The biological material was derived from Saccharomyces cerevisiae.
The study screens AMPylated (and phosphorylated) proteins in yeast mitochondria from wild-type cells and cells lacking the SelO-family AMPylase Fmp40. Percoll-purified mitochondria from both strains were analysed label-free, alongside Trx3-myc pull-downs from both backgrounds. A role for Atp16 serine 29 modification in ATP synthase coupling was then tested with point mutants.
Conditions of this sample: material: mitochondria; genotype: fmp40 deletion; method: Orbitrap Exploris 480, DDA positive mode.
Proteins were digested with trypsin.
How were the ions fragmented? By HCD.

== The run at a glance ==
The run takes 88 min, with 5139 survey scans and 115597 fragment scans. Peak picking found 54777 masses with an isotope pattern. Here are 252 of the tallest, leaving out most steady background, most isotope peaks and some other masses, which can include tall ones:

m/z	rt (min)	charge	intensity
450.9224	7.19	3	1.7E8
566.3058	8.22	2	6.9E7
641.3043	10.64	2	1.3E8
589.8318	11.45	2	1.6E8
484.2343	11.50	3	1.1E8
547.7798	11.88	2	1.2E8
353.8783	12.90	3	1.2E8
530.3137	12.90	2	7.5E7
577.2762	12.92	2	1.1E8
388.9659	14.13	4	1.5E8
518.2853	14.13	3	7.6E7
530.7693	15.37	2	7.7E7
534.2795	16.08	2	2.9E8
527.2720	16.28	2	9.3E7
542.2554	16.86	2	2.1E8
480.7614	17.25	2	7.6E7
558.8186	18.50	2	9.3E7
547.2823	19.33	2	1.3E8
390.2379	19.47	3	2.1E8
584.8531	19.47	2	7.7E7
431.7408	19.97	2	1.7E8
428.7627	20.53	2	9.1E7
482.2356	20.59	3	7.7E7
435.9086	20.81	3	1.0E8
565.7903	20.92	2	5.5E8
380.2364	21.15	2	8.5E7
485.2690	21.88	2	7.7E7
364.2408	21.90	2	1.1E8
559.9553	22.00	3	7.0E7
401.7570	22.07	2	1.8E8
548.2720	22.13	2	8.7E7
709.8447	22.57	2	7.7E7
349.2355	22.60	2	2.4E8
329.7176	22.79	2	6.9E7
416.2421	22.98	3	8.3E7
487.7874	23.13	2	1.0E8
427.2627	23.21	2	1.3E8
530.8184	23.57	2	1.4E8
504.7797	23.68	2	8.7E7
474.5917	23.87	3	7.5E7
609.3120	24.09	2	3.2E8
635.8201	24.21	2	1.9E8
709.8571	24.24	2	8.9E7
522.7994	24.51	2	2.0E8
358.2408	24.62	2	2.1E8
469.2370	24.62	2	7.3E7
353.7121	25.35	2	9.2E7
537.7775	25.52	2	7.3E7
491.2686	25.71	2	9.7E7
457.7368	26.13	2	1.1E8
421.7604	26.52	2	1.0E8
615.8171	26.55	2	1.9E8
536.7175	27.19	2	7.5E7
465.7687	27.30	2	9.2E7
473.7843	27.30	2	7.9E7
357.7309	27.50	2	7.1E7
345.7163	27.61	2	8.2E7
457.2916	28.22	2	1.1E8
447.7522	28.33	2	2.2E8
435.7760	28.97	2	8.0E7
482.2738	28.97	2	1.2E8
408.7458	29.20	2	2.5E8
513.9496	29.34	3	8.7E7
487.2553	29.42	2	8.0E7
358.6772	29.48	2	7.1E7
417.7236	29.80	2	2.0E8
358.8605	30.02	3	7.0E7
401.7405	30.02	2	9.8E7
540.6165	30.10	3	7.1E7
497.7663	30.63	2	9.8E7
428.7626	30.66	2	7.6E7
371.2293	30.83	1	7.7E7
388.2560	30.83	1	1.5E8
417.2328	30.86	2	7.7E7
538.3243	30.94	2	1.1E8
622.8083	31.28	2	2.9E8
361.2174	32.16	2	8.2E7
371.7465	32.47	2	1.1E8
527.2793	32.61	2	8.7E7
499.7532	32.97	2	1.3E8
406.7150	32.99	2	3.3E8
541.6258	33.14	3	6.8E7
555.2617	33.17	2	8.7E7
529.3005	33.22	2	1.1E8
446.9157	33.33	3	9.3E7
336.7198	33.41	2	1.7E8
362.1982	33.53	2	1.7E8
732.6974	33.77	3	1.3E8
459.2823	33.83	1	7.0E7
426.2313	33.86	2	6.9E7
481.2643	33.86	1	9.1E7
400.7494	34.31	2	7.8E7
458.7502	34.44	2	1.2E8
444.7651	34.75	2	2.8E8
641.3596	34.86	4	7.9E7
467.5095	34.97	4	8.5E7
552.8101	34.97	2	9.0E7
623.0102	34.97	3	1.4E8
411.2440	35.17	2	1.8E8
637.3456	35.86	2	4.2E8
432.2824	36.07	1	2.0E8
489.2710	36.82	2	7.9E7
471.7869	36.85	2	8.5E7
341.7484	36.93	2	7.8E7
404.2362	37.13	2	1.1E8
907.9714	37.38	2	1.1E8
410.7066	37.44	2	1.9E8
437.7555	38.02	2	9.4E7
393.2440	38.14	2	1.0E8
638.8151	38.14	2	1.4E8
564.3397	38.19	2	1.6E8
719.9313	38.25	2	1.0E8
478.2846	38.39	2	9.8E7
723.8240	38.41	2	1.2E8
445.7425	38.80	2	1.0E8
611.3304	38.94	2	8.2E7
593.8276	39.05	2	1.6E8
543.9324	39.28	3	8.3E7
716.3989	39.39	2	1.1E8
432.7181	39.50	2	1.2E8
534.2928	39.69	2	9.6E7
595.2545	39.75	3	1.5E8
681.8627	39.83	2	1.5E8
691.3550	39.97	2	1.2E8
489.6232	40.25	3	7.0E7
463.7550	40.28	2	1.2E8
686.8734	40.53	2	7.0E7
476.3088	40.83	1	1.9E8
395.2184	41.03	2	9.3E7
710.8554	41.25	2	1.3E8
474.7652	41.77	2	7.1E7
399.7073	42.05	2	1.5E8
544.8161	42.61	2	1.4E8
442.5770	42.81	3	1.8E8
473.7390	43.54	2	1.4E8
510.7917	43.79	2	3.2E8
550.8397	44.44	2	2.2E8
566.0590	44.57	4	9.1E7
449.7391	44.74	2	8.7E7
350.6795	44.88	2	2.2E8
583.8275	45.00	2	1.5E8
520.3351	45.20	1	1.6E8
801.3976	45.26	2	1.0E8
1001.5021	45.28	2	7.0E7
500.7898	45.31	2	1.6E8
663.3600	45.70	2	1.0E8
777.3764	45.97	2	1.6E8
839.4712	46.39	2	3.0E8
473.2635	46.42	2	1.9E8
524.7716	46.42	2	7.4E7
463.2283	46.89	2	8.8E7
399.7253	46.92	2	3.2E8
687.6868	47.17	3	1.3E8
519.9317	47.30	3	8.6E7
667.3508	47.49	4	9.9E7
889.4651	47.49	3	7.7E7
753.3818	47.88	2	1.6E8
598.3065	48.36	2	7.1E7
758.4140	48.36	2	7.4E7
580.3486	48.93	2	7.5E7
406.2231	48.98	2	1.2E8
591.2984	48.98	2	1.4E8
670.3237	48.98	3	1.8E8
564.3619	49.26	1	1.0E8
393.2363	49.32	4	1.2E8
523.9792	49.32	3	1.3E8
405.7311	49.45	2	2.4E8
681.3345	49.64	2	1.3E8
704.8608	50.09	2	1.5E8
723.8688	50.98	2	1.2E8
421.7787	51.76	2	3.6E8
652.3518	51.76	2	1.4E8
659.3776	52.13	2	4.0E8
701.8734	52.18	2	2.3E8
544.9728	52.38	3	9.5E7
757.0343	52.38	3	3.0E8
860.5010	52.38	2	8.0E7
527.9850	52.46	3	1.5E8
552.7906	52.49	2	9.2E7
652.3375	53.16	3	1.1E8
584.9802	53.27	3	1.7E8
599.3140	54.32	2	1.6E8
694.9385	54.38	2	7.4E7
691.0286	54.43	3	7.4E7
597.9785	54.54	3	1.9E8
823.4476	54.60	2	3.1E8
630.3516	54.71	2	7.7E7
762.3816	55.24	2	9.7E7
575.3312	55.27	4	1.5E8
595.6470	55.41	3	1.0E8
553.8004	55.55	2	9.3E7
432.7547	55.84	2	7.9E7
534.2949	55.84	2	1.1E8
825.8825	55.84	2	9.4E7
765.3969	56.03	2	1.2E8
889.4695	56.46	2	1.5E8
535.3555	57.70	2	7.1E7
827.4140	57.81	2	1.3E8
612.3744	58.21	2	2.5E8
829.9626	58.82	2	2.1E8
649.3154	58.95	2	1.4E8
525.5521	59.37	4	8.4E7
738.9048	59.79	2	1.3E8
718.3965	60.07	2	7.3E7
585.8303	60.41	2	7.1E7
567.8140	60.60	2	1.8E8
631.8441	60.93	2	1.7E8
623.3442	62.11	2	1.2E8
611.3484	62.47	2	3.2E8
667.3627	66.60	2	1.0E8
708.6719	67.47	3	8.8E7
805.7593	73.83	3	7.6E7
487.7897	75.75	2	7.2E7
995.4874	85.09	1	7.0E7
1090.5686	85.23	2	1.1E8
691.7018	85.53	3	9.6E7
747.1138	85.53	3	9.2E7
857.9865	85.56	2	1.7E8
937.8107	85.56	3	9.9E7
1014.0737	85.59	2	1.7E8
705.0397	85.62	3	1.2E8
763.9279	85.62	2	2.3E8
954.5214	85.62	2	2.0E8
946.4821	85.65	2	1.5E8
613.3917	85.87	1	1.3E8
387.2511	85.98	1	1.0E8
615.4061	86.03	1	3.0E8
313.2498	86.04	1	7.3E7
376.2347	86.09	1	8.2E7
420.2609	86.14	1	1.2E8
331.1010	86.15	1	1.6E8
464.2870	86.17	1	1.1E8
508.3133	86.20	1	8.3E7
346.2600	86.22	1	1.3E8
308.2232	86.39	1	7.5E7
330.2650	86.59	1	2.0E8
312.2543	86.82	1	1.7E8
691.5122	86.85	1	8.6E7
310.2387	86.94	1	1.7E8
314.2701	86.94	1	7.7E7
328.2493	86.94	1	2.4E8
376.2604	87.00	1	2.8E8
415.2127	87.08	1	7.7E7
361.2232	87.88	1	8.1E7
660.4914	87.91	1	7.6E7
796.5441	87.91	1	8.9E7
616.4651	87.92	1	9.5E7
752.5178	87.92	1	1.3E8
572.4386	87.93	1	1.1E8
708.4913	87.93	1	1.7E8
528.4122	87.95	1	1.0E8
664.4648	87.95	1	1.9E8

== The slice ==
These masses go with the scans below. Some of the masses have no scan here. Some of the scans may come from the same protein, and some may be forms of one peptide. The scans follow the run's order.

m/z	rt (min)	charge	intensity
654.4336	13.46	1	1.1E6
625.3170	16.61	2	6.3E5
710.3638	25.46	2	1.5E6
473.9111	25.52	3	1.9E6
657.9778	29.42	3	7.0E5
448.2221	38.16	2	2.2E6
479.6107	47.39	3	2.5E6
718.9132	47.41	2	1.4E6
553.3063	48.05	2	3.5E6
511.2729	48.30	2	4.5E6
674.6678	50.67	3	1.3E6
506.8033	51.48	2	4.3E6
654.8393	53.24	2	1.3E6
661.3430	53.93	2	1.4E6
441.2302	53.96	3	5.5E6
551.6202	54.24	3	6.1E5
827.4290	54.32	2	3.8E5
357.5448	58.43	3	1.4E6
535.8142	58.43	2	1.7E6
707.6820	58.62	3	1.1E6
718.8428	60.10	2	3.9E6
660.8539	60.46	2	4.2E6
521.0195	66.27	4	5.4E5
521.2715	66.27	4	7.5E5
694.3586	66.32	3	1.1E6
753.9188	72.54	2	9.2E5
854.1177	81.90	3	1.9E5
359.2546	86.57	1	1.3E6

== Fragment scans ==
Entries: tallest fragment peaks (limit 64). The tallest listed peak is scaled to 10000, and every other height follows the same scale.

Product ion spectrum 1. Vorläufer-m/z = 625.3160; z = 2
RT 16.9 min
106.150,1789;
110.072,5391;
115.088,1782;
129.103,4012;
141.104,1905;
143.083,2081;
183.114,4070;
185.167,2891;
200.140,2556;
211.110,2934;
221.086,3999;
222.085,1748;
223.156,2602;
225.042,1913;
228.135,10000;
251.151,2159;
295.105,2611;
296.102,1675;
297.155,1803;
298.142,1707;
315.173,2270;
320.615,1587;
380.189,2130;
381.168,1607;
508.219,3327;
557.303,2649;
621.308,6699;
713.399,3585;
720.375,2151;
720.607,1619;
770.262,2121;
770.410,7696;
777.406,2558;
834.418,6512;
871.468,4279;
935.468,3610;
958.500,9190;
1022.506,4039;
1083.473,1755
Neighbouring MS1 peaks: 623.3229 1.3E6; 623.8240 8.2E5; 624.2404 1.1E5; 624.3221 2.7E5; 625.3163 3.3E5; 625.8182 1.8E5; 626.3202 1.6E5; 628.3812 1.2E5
Marked peaks: 508.219 (y4), 621.308 (y5 +I), 720.375 (y6 +V), 777.406 (y7 +G), 834.418 (y8 +G), 935.468 (y9 +T), 1022.506 (y10 +S), 228.135 (b2 +LN), 315.173 (b3 +S), 871.468 (b9), 713.399 (y7-CH4SO), 380.189 (y7-H2O++), 958.500 (y10-CH4SO), 211.110 (b2-NH3), 297.155 (b3-H2O), 298.142 (b3-NH3), 200.140 (a2)
ID: LNSTGGVIEGM[+15.9949]R
Conf.: 99%
Alternatives: none close
Protein: DNA-directed RNA polymerase, mitochondrial (RPO41, P13433)

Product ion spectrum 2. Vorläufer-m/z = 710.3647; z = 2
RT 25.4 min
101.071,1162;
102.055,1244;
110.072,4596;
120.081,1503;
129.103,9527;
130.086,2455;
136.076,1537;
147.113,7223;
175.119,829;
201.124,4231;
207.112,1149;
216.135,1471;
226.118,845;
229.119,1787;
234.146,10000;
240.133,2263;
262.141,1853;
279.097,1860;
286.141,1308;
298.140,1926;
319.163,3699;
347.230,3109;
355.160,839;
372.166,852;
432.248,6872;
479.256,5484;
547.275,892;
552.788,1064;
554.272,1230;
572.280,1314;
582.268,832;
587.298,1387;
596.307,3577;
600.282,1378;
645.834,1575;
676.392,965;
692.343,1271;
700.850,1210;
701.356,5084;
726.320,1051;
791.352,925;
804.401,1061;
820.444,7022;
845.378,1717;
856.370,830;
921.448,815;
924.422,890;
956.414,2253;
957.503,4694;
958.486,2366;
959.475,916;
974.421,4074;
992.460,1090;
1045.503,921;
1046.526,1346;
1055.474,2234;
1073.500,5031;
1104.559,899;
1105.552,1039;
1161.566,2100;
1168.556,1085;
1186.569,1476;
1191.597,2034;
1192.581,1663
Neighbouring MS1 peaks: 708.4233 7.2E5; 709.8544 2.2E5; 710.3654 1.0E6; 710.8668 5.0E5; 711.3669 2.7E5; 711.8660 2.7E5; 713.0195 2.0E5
Marked peaks: 147.113 (y1 +K), 234.146 (y2 +S), 347.230 (y3 +L), 676.392 (y6 +TEV), 820.444 (y8 +GS), 957.503 (y9 +H), 479.256 (y9++), 1104.559 (y10 +F), 552.788 (y10++), 1191.597 (y11 +S), 596.307 (y11++), 645.834 (y12++ +V), 229.119 (b2 +EV), 600.282 (b5 +SFH), 845.378 (b8 +GST), 974.421 (b9 +E), 1073.500 (b10 +V), 1186.569 (b11 +L), 129.103 (y1-H2O), 130.086 (y1-NH3), 216.135 (y2-H2O), 587.298 (y11-H2O++), 298.140 (b3-H2O), 582.268 (b5-H2O), 726.320 (b7-H2O), 956.414 (b9-H2O), 1055.474 (b10-H2O), 1168.556 (b11-H2O), 102.055 (a1), 201.124 (a2), 572.280 (a5), 1045.503 (a10), 701.356 (p-H2O++), 372.166 (internal SFH), 110.072 (immonium H), 120.081 (immonium F)
ID: EVSFHGSTEVLSK
Conf.: 99%
Alternatives: none close
Protein: DNA-directed RNA polymerase, mitochondrial (RPO41, P13433)

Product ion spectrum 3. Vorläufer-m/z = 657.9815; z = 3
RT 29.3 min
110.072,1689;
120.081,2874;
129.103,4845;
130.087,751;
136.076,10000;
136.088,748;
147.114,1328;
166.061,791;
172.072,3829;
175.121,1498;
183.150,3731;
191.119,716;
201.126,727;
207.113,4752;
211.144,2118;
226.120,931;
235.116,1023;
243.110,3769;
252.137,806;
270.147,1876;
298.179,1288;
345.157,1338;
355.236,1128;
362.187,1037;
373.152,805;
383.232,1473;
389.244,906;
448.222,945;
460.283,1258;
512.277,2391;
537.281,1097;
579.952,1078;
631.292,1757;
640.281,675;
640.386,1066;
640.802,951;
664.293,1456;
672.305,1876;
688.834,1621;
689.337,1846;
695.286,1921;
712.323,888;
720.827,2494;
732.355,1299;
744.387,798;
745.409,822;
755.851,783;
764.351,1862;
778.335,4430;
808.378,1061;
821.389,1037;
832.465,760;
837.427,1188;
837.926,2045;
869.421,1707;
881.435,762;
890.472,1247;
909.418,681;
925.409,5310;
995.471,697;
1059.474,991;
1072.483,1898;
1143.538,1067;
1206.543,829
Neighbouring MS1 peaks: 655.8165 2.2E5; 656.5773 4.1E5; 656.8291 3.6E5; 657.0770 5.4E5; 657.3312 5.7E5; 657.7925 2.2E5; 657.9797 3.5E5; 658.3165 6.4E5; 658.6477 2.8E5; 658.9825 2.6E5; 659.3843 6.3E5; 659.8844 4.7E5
Marked peaks: 175.121 (y1 +R), 695.286 (y6), 808.378 (y7 +L), 1059.474 (y9 +NH), 1206.543 (y10 +F), 672.305 (y11++ +H), 720.827 (y12++ +P), 764.351 (y13++ +S), 869.421 (y15++ +PL), 579.952 (y15+++), 881.435 (y8-CH4SO), 995.471 (y9-CH4SO), 688.834 (y12-CH4SO++), 712.323 (y12-NH3++), 732.355 (y13-CH4SO++), 207.113 (a2), 298.179 (internal PLS), 110.072 (immonium H), 120.081 (immonium F), 136.076 (immonium Y), 689.337 (y12-CH4SO++ iso1)
ID: AYPLSPHFNHLGNDM[+15.9949]SR
Conf.: 99%
Alternatives: none close
Protein: DNA-directed RNA polymerase, mitochondrial (RPO41, P13433)

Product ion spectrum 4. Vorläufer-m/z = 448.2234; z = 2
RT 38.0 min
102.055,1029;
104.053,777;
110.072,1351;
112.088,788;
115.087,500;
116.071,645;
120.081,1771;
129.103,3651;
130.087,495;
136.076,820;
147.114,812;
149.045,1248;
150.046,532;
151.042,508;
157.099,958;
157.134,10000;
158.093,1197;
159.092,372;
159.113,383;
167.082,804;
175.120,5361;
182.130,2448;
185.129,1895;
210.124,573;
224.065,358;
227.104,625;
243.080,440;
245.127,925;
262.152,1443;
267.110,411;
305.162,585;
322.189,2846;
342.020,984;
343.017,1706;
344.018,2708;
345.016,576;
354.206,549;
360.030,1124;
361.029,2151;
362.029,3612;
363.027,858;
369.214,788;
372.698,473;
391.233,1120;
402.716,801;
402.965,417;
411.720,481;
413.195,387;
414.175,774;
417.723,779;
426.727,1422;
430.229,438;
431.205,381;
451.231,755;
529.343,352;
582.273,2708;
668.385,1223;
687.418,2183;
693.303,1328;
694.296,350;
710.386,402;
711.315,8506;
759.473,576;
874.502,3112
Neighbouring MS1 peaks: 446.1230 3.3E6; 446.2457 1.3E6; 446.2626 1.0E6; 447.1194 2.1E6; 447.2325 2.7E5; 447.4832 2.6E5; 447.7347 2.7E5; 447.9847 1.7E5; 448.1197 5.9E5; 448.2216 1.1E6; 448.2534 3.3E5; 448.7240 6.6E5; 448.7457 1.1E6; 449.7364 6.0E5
Marked peaks: 175.120 (y1 +R), 322.189 (y2 +F), 451.231 (y3 +E), 582.273 (y4 +M), 711.315 (y5 +E), 185.129 (b2 +AI), 158.093 (y1-NH3), 305.162 (y2-NH3), 693.303 (y5-H2O), 694.296 (y5-NH3), 157.134 (a2), 102.055 (immonium E), 104.053 (immonium M), 112.088 (immonium R-NH3), 120.081 (immonium F)
ID: AIEMEFR
Conf.: 99%
Alternatives: none close
Protein: DNA-directed RNA polymerase, mitochondrial (RPO41, P13433)

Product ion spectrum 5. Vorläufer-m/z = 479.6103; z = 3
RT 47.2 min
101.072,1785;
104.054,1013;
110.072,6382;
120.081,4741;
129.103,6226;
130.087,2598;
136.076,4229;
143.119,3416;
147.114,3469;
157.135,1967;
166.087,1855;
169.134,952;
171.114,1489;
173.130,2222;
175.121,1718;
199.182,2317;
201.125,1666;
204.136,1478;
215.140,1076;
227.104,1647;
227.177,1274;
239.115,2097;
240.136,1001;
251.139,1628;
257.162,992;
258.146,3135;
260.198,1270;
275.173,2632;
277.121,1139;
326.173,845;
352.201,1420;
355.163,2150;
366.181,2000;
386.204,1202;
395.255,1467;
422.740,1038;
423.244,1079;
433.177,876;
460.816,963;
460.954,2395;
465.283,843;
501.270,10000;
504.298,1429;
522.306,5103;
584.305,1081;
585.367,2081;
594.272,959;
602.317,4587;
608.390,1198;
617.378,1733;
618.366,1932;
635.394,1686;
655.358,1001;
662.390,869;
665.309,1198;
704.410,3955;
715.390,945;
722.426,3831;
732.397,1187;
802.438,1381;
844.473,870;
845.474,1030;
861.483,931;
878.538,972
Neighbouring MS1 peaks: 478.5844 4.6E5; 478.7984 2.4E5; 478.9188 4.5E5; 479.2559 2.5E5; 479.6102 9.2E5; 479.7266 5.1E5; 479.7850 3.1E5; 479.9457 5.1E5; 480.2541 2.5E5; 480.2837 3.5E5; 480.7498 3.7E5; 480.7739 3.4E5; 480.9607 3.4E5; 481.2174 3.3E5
Marked peaks: 147.114 (y1 +K), 275.173 (y2 +Q), 501.270 (y4 +PE), 251.139 (y4++), 602.317 (y5 +T), 802.438 (y7 +SL), 239.115 (b2 +HT), 352.201 (b3 +L), 465.283 (b4 +L), 522.306 (b5 +G), 635.394 (b6 +L), 722.426 (b7 +S), 129.103 (y1-H2O), 130.087 (y1-NH3), 257.162 (y2-H2O), 258.146 (y2-NH3), 386.204 (y3-H2O), 584.305 (y5-H2O), 504.298 (b5-H2O), 617.378 (b6-H2O), 704.410 (b7-H2O), 143.119 (internal LG-CO), 171.114 (internal LG), 173.130 (internal LS-CO), 199.182 (internal LL-CO), 201.125 (internal LS), 215.140 (internal TL), 227.104 (internal PE), 227.177 (internal LL), 355.163 (internal PEQ), 101.072 (immonium Q), 110.072 (immonium H)
ID: HTLLGLSLTPEQK
Conf.: 99%
Alternatives: none close
Protein: DNA-directed RNA polymerase, mitochondrial (RPO41, P13433)

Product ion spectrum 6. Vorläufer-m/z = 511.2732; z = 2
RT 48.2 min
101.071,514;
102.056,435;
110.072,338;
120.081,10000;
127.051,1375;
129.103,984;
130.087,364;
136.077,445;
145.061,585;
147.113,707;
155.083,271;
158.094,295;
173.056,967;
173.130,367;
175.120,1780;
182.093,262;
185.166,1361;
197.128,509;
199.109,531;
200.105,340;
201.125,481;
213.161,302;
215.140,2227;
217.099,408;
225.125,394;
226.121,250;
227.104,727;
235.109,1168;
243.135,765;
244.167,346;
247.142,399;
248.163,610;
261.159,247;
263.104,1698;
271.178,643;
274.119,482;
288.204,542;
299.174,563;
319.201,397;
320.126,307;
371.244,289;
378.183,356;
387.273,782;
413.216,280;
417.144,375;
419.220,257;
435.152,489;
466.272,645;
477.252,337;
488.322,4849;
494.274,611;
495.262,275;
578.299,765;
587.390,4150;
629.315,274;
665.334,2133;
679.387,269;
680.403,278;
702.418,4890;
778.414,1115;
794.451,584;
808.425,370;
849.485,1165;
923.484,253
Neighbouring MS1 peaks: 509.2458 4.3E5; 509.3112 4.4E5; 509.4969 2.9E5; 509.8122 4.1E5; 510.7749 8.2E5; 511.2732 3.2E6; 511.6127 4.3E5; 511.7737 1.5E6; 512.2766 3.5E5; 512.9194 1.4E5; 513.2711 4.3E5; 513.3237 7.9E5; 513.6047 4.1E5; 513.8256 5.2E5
Marked peaks: 175.120 (y1 +R), 288.204 (y2 +L), 387.273 (y3 +V), 488.322 (y4 +T), 587.390 (y5 +V), 702.418 (y6 +D), 849.485 (y7 +F), 173.056 (b2 +GD), 320.126 (b3 +F), 435.152 (b4 +D), 158.094 (y1-NH3), 271.178 (y2-NH3), 417.144 (b4-H2O), 145.061 (a2), 173.130 (internal VT-CO), 185.166 (internal VL-CO), 201.125 (internal VT), 213.161 (internal VL), 235.109 (internal DF-CO), 263.104 (internal DF), 120.081 (immonium F)
ID: GDFDVTVLR
Conf.: 99%
Alternatives: none close
Protein: DNA-directed RNA polymerase, mitochondrial (RPO41, P13433)

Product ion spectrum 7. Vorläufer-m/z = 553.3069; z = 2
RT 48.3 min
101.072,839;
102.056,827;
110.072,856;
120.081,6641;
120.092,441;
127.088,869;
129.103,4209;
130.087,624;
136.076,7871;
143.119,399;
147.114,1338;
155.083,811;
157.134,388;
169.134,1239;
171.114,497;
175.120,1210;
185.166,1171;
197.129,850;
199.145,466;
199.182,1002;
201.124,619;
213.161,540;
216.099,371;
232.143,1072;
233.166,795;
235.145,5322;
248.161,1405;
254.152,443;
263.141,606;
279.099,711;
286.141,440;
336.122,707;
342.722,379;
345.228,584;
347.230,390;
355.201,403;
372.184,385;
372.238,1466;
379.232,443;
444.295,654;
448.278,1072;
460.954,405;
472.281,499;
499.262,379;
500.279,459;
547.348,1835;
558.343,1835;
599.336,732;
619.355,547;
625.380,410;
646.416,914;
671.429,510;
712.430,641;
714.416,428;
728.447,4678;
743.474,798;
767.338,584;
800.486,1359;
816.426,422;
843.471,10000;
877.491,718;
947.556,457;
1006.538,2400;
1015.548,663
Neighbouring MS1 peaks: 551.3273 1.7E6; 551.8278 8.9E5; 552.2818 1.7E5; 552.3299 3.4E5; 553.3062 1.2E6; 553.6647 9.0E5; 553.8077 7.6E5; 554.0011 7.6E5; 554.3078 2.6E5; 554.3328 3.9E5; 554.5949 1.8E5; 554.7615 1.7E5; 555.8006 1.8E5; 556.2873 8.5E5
Marked peaks: 175.120 (y1 +R), 232.143 (y2 +G), 345.228 (y3 +L), 444.295 (y4 +V), 558.343 (y5 +N), 671.429 (y6 +L), 728.447 (y7 +G), 843.471 (y8 +D), 1006.538 (y9 +Y), 263.141 (b2 +VY), 235.145 (a2), 143.119 (internal GL-CO), 171.114 (internal GL), 185.166 (internal VL-CO), 213.161 (internal VL), 279.099 (internal YD), 286.141 (internal DGL), 336.122 (internal YDG), 136.076 (immonium Y)
ID: VYDGLNVLGR
Conf.: 99%
Alternatives: none close
Protein: DNA-directed RNA polymerase, mitochondrial (RPO41, P13433)

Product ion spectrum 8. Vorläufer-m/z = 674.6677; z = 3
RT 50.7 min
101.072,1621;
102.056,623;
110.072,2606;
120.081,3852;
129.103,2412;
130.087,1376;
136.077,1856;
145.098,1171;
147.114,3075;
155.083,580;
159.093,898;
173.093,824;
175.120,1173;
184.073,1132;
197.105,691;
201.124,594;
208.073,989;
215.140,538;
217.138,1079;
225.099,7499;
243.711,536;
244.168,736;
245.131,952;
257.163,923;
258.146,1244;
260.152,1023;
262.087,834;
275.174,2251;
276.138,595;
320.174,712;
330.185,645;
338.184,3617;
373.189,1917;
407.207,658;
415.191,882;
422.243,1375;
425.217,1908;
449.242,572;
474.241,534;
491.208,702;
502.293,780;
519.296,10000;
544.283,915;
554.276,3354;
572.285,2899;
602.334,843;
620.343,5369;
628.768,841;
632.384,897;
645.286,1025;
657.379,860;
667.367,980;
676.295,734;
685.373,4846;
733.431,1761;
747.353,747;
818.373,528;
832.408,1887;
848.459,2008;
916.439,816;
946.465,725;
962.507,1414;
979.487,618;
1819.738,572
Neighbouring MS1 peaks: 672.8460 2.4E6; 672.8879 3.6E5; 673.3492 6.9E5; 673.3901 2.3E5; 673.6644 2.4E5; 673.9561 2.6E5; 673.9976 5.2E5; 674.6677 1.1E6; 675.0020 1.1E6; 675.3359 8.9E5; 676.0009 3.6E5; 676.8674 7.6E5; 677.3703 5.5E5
Marked peaks: 147.114 (y1 +K), 275.174 (y2 +Q), 422.243 (y3 +F), 519.296 (y4 +P), 260.152 (y4++), 620.343 (y5 +T), 733.431 (y6 +I), 848.459 (y7 +D), 962.507 (y8 +N), 225.099 (b2 +SH), 338.184 (b3 +L), 425.217 (b4 +S), 572.285 (b5 +F), 685.373 (b6 +L), 832.408 (b7 +M[+15.9949]), 645.286 (b11++), 129.103 (y1-H2O), 130.087 (y1-NH3), 257.163 (y2-H2O), 258.146 (y2-NH3), 602.334 (y5-H2O), 320.174 (b3-H2O), 407.207 (b4-H2O), 554.276 (b5-H2O), 667.367 (b6-H2O), 197.105 (a2), 657.379 (a6), 201.124 (internal LS), 215.140 (internal IT), 245.131 (internal PF), 262.087 (internal M[+15.9949]N), 276.138 (internal FQ), 373.189 (internal PFQ), 474.241 (internal TPFQ), 101.072 (immonium Q), 110.072 (immonium H), 120.081 (immonium F)
ID: SHLSFLM[+15.9949]NNNDITPFQK
Conf.: 99%
Alternatives: none close
Protein: Altered inheritance of mitochondria protein 34, mitochondrial (AIM34, Q03673)

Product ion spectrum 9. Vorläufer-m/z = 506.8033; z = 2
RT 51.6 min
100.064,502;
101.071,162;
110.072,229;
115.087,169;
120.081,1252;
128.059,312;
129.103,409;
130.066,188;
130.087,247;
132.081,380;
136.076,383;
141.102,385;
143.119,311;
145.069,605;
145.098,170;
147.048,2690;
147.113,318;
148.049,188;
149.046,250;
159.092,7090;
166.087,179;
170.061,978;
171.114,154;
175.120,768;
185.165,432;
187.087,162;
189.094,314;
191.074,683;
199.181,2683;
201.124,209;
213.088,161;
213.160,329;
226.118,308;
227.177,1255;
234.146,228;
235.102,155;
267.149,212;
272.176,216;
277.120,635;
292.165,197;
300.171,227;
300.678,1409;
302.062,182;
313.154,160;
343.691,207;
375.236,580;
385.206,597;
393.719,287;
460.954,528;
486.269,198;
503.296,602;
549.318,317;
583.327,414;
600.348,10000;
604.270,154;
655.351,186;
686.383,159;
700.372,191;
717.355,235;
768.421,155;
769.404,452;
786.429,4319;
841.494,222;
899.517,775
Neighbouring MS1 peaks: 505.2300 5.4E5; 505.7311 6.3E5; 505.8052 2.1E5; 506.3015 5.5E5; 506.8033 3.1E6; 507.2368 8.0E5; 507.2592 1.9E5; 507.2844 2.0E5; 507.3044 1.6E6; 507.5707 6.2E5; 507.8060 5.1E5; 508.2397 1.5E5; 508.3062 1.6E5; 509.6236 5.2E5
Marked peaks: 175.120 (y1 +R), 375.236 (y3 +SI), 503.296 (y4 +Q), 600.348 (y5 +P), 300.678 (y5++), 786.429 (y6 +W), 393.719 (y6++), 899.517 (y7 +L), 227.177 (b2 +IL), 486.269 (y4-NH3), 583.327 (y5-NH3), 292.165 (y5-NH3++), 768.421 (y6-H2O), 769.404 (y6-NH3), 385.206 (y6-NH3++), 199.181 (a2), 201.124 (internal SI), 226.118 (internal PQ), 272.176 (internal LW-CO), 300.171 (internal LW), 313.154 (internal PQS), 101.071 (immonium Q), 159.092 (immonium W)
ID: ILWPQSIR
Conf.: 99%
Alternatives: none close
Protein: DNA-directed RNA polymerase, mitochondrial (RPO41, P13433)

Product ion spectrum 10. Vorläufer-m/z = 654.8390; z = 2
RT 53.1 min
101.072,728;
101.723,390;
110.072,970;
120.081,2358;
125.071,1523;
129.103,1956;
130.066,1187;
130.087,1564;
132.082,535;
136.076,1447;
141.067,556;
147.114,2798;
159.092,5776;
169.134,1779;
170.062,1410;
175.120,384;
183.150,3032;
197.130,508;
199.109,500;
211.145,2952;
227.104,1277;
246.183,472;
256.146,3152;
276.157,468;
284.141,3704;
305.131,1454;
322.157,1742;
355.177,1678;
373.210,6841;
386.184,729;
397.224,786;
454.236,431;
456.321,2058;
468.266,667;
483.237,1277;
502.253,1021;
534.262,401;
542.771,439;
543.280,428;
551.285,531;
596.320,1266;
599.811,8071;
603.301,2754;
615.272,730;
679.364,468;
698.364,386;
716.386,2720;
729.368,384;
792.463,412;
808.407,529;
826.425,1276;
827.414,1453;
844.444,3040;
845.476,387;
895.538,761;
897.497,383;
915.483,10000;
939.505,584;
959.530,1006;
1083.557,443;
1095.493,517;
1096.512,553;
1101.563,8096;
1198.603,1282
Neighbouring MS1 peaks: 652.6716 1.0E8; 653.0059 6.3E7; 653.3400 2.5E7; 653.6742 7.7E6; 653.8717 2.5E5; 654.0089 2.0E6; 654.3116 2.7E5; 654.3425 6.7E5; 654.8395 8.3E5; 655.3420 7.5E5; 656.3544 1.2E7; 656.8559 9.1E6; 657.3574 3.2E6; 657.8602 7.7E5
Marked peaks: 147.114 (y1 +K), 246.183 (y2 +V), 456.321 (y4 +PL), 845.476 (y7 +EM[+15.9949]L), 959.530 (y8 +N), 129.103 (y1-H2O), 130.087 (y1-NH3), 322.157 (a2), 136.076 (immonium Y), 159.092 (immonium W)
ID: WYNEM[+15.9949]LPLVK
Conf.: 99%
Alternatives: none close
Protein: DNA-directed RNA polymerase, mitochondrial (RPO41, P13433)

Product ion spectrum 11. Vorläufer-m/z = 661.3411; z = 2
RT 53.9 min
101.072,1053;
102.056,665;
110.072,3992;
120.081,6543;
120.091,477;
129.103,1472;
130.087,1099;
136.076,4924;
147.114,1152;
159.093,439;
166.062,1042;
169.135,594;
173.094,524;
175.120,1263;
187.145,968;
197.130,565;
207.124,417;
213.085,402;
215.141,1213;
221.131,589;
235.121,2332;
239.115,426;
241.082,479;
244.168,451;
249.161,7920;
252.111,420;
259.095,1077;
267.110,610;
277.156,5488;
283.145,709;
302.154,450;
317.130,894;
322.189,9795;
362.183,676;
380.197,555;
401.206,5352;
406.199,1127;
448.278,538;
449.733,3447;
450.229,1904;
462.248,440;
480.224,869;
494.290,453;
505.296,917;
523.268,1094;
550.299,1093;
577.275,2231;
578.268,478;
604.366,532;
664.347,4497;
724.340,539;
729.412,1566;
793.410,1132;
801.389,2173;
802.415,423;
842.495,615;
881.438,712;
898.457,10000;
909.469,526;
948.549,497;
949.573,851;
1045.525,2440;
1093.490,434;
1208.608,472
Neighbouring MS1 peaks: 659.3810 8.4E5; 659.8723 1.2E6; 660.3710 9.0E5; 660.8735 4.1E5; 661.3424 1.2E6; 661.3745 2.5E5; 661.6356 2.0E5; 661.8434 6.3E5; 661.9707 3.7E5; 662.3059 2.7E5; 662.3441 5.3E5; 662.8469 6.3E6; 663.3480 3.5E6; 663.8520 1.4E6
Marked peaks: 175.120 (y1 +R), 322.189 (y2 +F), 550.299 (y4 +LD), 664.347 (y5 +N), 401.206 (y6++ +H), 898.457 (y7 +P), 449.733 (y7++), 1045.525 (y8 +F), 523.268 (y8++), 277.156 (b2 +LY), 881.438 (y7-NH3), 249.161 (a2), 207.124 (internal PH-CO), 235.121 (internal PH), 252.111 (internal HN), 462.248 (internal PHNL), 480.224 (internal HNLD), 577.275 (internal PHNLD), 110.072 (immonium H), 120.081 (immonium F), 136.076 (immonium Y)
ID: LYFPHNLDFR
Conf.: 99%
Alternatives: none close
Protein: DNA-directed RNA polymerase, mitochondrial (RPO41, P13433)

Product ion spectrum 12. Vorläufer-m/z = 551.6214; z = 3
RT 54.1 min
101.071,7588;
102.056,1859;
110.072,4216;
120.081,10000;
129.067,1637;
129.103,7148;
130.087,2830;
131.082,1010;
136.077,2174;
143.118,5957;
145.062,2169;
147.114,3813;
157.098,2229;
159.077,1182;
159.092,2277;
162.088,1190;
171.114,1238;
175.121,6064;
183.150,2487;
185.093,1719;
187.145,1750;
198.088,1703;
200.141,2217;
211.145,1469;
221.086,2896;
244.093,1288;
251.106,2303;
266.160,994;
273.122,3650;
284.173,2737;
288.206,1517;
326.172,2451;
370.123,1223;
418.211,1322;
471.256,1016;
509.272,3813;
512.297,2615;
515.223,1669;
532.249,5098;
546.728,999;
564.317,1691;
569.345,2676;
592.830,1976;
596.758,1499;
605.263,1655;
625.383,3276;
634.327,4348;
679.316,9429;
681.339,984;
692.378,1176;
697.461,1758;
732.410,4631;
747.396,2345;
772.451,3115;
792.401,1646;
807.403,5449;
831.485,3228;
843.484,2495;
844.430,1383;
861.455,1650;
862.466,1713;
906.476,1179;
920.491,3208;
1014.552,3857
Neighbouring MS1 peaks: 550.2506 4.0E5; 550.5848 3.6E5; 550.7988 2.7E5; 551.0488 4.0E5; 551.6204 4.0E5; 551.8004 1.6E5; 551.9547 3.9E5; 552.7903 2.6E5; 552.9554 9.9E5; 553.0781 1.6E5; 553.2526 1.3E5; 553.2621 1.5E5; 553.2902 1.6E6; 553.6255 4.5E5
Marked peaks: 175.121 (y1 +R), 418.211 (y3 +QD), 532.249 (y4 +N), 679.316 (y5 +F), 792.401 (y6 +I), 200.141 (b2 +KA), 634.327 (b6), 747.396 (b7 +L), 861.455 (b8 +N), 273.122 (y2-NH3), 515.223 (y4-NH3), 844.430 (b8-NH3), 101.071 (immonium Q), 102.056 (immonium E), 120.081 (immonium F), 862.466 (b8 iso1)
ID: KAFESALNIFNQDR
Conf.: 99%
Alternatives: none close
Protein: DNA-directed RNA polymerase, mitochondrial (RPO41, P13433)

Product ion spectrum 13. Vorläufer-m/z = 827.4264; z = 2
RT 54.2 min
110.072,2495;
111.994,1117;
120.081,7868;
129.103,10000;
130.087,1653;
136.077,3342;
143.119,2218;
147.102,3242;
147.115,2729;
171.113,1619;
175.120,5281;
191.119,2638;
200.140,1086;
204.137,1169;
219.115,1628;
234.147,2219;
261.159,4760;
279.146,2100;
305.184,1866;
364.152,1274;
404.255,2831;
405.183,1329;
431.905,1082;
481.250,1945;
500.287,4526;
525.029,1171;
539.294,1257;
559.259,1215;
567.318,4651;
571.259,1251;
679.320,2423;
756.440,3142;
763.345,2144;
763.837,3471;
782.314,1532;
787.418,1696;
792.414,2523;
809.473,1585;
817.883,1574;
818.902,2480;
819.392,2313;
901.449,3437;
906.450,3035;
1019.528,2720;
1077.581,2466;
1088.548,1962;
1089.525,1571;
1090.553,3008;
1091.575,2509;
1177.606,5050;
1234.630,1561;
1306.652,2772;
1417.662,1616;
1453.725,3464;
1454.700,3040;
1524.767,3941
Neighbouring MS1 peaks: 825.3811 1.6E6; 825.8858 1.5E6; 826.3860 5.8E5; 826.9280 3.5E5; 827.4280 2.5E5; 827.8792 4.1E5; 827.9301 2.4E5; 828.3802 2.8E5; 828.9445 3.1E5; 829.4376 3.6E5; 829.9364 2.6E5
Marked peaks: 175.120 (y1 +R), 679.320 (y5), 792.414 (y6 +I), 906.450 (y7 +N), 1019.528 (y8 +L), 1090.553 (y9 +A), 1177.606 (y10 +S), 1306.652 (y11 +E), 1453.725 (y12 +F), 1524.767 (y13 +A), 200.140 (b2 +KA), 364.152 (internal FES), 120.081 (immonium F)
ID: KAFESALNIFNQDR as its M+1 isotope
Conf.: 99%
Alternatives: none close
Protein: DNA-directed RNA polymerase, mitochondrial (RPO41, P13433)

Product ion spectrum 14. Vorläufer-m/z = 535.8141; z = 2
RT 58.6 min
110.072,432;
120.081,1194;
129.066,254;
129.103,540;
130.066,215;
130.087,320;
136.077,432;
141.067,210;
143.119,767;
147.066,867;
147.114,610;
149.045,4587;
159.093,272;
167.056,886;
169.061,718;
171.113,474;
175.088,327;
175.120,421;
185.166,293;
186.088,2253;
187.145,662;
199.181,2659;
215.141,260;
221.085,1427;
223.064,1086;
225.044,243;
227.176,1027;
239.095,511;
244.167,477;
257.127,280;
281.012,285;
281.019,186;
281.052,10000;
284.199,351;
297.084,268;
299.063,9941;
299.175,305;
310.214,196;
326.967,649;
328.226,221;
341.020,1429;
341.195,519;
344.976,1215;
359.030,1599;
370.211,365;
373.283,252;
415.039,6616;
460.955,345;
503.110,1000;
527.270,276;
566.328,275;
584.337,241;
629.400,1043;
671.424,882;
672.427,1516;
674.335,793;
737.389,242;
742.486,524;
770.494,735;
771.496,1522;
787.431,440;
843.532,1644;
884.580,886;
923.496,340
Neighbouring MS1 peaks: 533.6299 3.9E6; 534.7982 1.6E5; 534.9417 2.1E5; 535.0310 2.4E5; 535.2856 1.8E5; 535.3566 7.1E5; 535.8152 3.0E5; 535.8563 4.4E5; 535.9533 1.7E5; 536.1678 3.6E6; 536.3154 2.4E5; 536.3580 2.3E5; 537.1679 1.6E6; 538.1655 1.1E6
Marked peaks: 147.114 (y1 +K), 341.195 (y3 +HG), 527.270 (y4 +W), 674.335 (y5 +F), 787.431 (y6 +I), 171.113 (b2 +GL), 284.199 (b3 +L), 129.103 (y1-H2O), 130.087 (y1-NH3), 143.119 (a2), 110.072 (immonium H), 120.081 (immonium F), 159.093 (immonium W)
ID: GLLIFWHGK
Conf.: 90%
Alternatives: none close
Protein: DNA-directed RNA polymerase, mitochondrial (RPO41, P13433)
Further peaks fit a co-eluting peptide: IITIGAQLLK (2+, m/z 535.36): 227.176 (b2), 328.226 (b3), 373.283 (y3), 629.400 (y6), 742.486 (y7), 843.532 (y8)

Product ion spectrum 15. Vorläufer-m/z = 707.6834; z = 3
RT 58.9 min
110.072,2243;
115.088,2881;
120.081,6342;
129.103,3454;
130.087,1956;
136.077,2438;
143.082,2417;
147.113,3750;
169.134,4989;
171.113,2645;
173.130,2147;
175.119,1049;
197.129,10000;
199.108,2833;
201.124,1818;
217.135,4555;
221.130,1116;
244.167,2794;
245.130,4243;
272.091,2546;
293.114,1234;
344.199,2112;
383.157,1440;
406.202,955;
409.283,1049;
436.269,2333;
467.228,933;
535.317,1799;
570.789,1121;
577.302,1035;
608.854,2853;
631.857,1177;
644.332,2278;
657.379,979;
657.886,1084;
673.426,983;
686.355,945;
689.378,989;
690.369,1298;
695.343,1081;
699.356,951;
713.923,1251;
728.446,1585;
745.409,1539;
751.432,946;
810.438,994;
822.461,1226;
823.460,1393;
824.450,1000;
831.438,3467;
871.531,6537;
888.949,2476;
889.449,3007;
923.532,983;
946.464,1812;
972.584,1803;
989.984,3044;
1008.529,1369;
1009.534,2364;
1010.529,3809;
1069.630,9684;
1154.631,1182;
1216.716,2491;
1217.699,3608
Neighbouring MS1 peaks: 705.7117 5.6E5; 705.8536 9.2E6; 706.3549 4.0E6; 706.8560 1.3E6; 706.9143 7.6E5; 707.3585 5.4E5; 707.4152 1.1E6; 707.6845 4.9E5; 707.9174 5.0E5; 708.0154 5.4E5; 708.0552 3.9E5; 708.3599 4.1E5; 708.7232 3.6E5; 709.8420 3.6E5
Marked peaks: 175.119 (y1 +R), 728.446 (y7), 745.409 (y13++), 831.438 (y15++ +GD), 888.949 (y16++ +N[+0.9840]), 946.464 (y17++ +D), 989.984 (y18++ +S), 143.082 (b2 +AA), 115.088 (a2), 136.077 (immonium Y), 889.449 (y16++ iso1)
ID: AASDN[+0.9840]GDIDRVYDGLNVLGR
Conf.: 90%
Alternatives: none close
Protein: DNA-directed RNA polymerase, mitochondrial (RPO41, P13433)

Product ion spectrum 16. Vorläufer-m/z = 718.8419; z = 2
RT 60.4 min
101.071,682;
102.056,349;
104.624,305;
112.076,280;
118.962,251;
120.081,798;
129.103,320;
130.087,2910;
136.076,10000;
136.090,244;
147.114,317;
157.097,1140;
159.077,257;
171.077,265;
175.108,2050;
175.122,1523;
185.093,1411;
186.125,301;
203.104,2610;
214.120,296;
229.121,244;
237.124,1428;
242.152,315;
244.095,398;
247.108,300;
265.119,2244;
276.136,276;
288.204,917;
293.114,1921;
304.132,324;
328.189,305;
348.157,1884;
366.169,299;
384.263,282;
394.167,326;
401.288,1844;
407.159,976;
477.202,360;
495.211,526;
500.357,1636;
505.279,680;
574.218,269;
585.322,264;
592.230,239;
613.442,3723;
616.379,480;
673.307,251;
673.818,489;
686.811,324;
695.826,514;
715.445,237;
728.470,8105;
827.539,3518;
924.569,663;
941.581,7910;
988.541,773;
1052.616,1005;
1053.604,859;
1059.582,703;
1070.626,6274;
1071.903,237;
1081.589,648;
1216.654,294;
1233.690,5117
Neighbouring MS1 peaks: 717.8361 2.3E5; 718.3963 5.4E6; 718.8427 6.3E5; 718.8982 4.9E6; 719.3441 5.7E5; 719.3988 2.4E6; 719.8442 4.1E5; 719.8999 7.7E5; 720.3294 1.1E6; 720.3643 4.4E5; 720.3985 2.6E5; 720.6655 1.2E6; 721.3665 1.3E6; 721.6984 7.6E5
Marked peaks: 147.114 (y1 +K), 505.279 (y4 +PFN), 129.103 (y1-H2O), 130.087 (y1-NH3), 102.056 (immonium E), 120.081 (immonium F)
ID: NPSELEFDPFNK
Conf.: 60%
Alternatives: none close
Protein: DNA-directed RNA polymerase, mitochondrial (RPO41, P13433), if the peptide is right
Further peaks fit a co-eluting peptide: TTYENVDLVLIR (2+, m/z 718.39): 203.104 (b2), 288.204 (y2), 366.169 (b3), 401.288 (y3), 495.211 (b4), 500.357 (y4), 613.442 (y5), 728.470 (y6), 827.539 (y7), 941.581 (y8), 1070.626 (y9), 1233.690 (y10)

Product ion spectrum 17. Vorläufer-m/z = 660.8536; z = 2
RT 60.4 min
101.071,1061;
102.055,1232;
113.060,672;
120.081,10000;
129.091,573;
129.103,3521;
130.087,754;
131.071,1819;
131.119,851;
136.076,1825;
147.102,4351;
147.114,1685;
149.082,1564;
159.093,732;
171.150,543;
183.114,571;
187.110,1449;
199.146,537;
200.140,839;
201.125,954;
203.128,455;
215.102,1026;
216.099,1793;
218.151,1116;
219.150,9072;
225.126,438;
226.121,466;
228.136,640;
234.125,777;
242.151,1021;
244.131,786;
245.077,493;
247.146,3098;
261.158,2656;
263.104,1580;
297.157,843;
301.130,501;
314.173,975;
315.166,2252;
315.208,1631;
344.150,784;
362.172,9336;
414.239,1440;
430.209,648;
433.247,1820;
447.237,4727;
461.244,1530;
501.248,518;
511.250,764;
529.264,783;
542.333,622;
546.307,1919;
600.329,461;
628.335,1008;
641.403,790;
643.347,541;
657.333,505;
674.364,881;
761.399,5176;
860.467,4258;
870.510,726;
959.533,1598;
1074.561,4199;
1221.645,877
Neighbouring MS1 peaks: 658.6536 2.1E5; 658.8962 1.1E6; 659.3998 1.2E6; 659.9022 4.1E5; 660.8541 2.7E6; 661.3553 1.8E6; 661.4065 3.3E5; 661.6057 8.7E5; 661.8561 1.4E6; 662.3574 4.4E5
Marked peaks: 147.114 (y1 +K), 261.158 (y2 +N), 447.237 (y3 +W), 546.307 (y4 +V), 674.364 (y5 +Q), 761.399 (y6 +S), 860.467 (y7 +V), 959.533 (y8 +V), 1074.561 (y9 +D), 1221.645 (y10 +F), 247.146 (b2 +VF), 362.172 (b3 +D), 461.244 (b4 +V), 129.103 (y1-H2O), 130.087 (y1-NH3), 244.131 (y2-NH3), 430.209 (y3-NH3), 657.333 (y5-NH3), 219.150 (a2), 433.247 (a4), 171.150 (internal VV-CO), 187.110 (internal VS), 199.146 (internal VV), 200.140 (internal QV-CO), 215.102 (internal DV), 216.099 (internal SQ), 228.136 (internal QV), 263.104 (internal FD), 297.157 (internal VSQ-H2O), 301.130 (internal WN), 314.173 (internal DVV), 315.166 (internal VSQ), 414.239 (internal VVSQ), 501.248 (internal SQVW), 101.071 (immonium Q), 120.081 (immonium F), 159.093 (immonium W)
ID: VFDVVSQVWNK
Conf.: 99%
Alternatives: none close
Protein: DNA-directed RNA polymerase, mitochondrial (RPO41, P13433)

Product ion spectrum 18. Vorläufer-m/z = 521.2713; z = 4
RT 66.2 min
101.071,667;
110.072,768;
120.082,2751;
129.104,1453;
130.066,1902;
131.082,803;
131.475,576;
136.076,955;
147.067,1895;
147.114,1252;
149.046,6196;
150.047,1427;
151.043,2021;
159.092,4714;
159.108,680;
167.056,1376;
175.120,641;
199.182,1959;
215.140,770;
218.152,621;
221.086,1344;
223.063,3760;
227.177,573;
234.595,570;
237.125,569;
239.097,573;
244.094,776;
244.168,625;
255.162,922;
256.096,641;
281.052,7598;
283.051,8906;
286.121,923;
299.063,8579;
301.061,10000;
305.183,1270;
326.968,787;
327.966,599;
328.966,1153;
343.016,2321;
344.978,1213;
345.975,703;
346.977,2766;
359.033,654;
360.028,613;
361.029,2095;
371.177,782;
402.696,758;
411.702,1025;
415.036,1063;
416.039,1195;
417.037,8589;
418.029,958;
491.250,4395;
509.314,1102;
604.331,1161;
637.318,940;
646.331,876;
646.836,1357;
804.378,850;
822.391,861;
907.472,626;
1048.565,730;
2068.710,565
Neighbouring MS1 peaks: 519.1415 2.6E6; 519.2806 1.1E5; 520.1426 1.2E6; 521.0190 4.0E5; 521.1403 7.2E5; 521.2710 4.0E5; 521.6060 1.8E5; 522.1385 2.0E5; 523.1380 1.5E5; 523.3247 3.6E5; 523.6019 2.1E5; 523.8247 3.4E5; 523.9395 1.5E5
Marked peaks: 147.114 (y1 +K), 218.152 (y2 +A), 305.183 (y3 +S), 491.250 (y5 +GE), 604.331 (y6 +L), 822.391 (b7), 411.702 (b7++), 1048.565 (b9 +LI), 646.331 (b11++ +QD), 129.104 (y1-H2O), 237.125 (y5-H2O++), 804.378 (b7-H2O), 402.696 (b7-H2O++), 637.318 (b11-H2O++), 215.140 (a2), 101.071 (immonium Q), 110.072 (immonium H), 120.082 (immonium F), 159.092 (immonium W), 646.836 (b11++ iso1)
ID: ELFHSAHLIQDWLGESAK as its M+1 isotope
Conf.: 90%
Alternatives: none close
Protein: DNA-directed RNA polymerase, mitochondrial (RPO41, P13433)

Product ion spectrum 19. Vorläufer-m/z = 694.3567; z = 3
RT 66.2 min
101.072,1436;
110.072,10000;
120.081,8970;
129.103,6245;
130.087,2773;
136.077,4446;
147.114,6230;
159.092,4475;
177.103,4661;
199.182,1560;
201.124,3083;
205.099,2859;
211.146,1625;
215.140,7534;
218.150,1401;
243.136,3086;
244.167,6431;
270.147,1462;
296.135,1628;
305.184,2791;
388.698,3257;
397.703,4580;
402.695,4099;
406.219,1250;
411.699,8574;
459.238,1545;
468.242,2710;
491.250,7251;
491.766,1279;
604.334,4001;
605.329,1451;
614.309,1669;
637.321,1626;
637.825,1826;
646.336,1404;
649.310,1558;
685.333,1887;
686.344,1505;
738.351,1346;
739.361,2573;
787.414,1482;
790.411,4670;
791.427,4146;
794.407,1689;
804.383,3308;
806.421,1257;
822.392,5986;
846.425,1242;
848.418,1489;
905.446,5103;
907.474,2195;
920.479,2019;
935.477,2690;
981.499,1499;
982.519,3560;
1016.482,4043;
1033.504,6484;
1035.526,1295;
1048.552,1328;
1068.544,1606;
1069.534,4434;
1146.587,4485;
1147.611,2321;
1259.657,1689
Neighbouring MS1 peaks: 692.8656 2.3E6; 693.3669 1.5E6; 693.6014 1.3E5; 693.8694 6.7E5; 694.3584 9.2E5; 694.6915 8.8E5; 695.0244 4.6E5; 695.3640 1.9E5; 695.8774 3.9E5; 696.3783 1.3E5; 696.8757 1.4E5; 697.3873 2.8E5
Marked peaks: 147.114 (y1 +K), 218.150 (y2 +A), 305.184 (y3 +S), 491.250 (y5 +GE), 604.334 (y6 +L), 790.411 (y7 +W), 905.446 (y8 +D), 1033.504 (y9 +Q), 1146.587 (y10 +I), 1259.657 (y11 +L), 846.425 (y15++), 243.136 (b2 +EL), 685.333 (b6), 822.392 (b7 +H), 411.699 (b7++), 935.477 (b8 +L), 468.242 (b8++), 1048.552 (b9 +I), 646.336 (b11++ +QD), 739.361 (b12++ +W), 129.103 (y1-H2O), 130.087 (y1-NH3), 201.124 (y2-NH3), 1016.482 (y9-NH3), 804.383 (b7-H2O), 402.695 (b7-H2O++), 459.238 (b8-H2O++), 637.321 (b11-H2O++), 215.140 (a2), 296.135 (internal HSA), 101.072 (immonium Q), 110.072 (immonium H), 120.081 (immonium F), 159.092 (immonium W), 637.825 (b11-H2O++ iso1)
ID: ELFHSAHLIQDWLGESAK
Conf.: 99%
Alternatives: none close
Protein: DNA-directed RNA polymerase, mitochondrial (RPO41, P13433)

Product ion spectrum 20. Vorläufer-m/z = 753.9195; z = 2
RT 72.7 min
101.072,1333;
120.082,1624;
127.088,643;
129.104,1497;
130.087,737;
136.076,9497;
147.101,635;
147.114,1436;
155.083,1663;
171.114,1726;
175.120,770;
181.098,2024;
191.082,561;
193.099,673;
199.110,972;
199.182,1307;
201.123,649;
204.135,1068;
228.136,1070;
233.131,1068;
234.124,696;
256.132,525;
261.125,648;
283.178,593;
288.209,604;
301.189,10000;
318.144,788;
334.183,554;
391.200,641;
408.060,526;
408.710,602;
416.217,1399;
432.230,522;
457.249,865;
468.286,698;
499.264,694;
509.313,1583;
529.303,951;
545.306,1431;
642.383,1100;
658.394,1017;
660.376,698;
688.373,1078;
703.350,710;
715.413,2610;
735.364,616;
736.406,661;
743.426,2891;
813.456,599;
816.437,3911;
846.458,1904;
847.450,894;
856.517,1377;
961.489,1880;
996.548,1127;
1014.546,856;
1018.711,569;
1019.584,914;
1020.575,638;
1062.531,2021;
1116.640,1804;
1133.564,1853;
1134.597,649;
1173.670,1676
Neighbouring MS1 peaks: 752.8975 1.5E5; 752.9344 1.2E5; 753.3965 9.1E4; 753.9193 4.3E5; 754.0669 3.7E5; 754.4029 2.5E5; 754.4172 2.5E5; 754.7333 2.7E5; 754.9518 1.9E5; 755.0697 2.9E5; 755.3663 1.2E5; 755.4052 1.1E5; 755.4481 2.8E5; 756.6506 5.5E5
Marked peaks: 147.114 (y1 +K), 204.135 (y2 +G), 301.189 (y3 +P), 416.217 (y4 +D), 529.303 (y5 +I), 642.383 (y6 +L), 743.426 (y7 +T), 856.517 (y8 +L), 1019.584 (y9 +Y), 1116.640 (y10 +P), 1173.670 (y11 +G), 171.114 (b2 +LG), 334.183 (b3 +Y), 391.200 (b4 +G), 129.104 (y1-H2O), 130.087 (y1-NH3), 283.178 (y3-H2O), 688.373 (y13-H2O++), 847.450 (b8-H2O), 127.088 (internal GP-CO), 155.083 (internal GP), 233.131 (internal PY-CO), 261.125 (internal PY), 318.144 (internal YGP), 136.076 (immonium Y)
ID: LGYGPYLTLIDPGK
Conf.: 99%
Alternatives: none close
Protein: DNA-directed RNA polymerase, mitochondrial (RPO41, P13433)

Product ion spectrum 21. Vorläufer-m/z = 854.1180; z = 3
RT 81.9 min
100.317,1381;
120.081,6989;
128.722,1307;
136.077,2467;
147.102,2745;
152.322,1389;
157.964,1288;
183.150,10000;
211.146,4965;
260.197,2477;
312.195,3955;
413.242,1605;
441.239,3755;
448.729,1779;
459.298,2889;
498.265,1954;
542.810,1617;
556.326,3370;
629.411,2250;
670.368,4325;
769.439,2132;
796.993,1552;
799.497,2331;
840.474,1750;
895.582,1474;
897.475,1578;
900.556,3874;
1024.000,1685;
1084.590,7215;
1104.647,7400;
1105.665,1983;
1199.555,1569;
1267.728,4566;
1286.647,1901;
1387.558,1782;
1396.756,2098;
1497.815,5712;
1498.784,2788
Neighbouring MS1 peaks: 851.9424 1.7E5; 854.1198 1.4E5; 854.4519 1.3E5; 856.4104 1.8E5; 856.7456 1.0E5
Marked peaks: 556.326 (y5), 670.368 (y6 +N), 769.439 (y7 +V), 840.474 (y8 +A), 1084.590 (y10 +PF), 542.810 (y10++), 1286.647 (y12 +SD), 120.081 (immonium F)
ID: QVETNLQTVFISDPFAVNPVNAR as its M+1 isotope
Conf.: 90%
Alternatives: none close
Protein: DNA-directed RNA polymerase, mitochondrial (RPO41, P13433)

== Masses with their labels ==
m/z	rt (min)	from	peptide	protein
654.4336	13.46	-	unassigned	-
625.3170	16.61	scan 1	LNSTGGVIEGM[+15.9949]R	RPO41
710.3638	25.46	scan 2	EVSFHGSTEVLSK	RPO41
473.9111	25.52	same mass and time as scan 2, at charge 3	EVSFHGSTEVLSK	RPO41
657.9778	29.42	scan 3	AYPLSPHFNHLGNDM[+15.9949]SR	RPO41
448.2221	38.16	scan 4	AIEMEFR	RPO41
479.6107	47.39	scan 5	HTLLGLSLTPEQK	RPO41
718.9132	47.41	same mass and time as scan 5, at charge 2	HTLLGLSLTPEQK	RPO41
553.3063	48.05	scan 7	VYDGLNVLGR	RPO41
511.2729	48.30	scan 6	GDFDVTVLR	RPO41
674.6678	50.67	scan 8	SHLSFLM[+15.9949]NNNDITPFQK	AIM34
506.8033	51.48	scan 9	ILWPQSIR	RPO41
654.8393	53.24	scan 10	WYNEM[+15.9949]LPLVK	RPO41
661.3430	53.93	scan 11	LYFPHNLDFR	RPO41
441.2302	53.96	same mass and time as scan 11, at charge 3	LYFPHNLDFR	RPO41
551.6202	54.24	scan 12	KAFESALNIFNQDR	RPO41
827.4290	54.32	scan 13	KAFESALNIFNQDR as its M+1 isotope	RPO41
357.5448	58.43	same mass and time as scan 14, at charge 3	GLLIFWHGK	RPO41
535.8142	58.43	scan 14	GLLIFWHGK	RPO41
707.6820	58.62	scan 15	AASDN[+0.9840]GDIDRVYDGLNVLGR	RPO41
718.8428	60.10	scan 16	NPSELEFDPFNK (uncertain)	RPO41, if the peptide is right
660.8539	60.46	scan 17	VFDVVSQVWNK	RPO41
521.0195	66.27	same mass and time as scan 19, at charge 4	ELFHSAHLIQDWLGESAK	RPO41
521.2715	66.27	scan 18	ELFHSAHLIQDWLGESAK as its M+1 isotope	RPO41
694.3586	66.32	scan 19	ELFHSAHLIQDWLGESAK	RPO41
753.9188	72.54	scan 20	LGYGPYLTLIDPGK	RPO41
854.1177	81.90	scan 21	QVETNLQTVFISDPFAVNPVNAR as its M+1 isotope	RPO41
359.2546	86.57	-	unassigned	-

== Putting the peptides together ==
- Scans 1, 2, 3, 4, 5, 6, 7, 9, 10, 11, 12, 13, 14, 15, 17, 18, 19, 20 and 21: 17 peptides of DNA-directed RNA polymerase, mitochondrial (RPO41, P13433). These scans cover residues 315-327, 345-357, 402-415, 457-466, 494-507, 519-530, 541-547, 590-597, 712-731, 740-750, 818-827, 830-855, 1064-1081, 1129-1151 and 1336-1344 of its 1351 residues. Scan 16 may belong here too.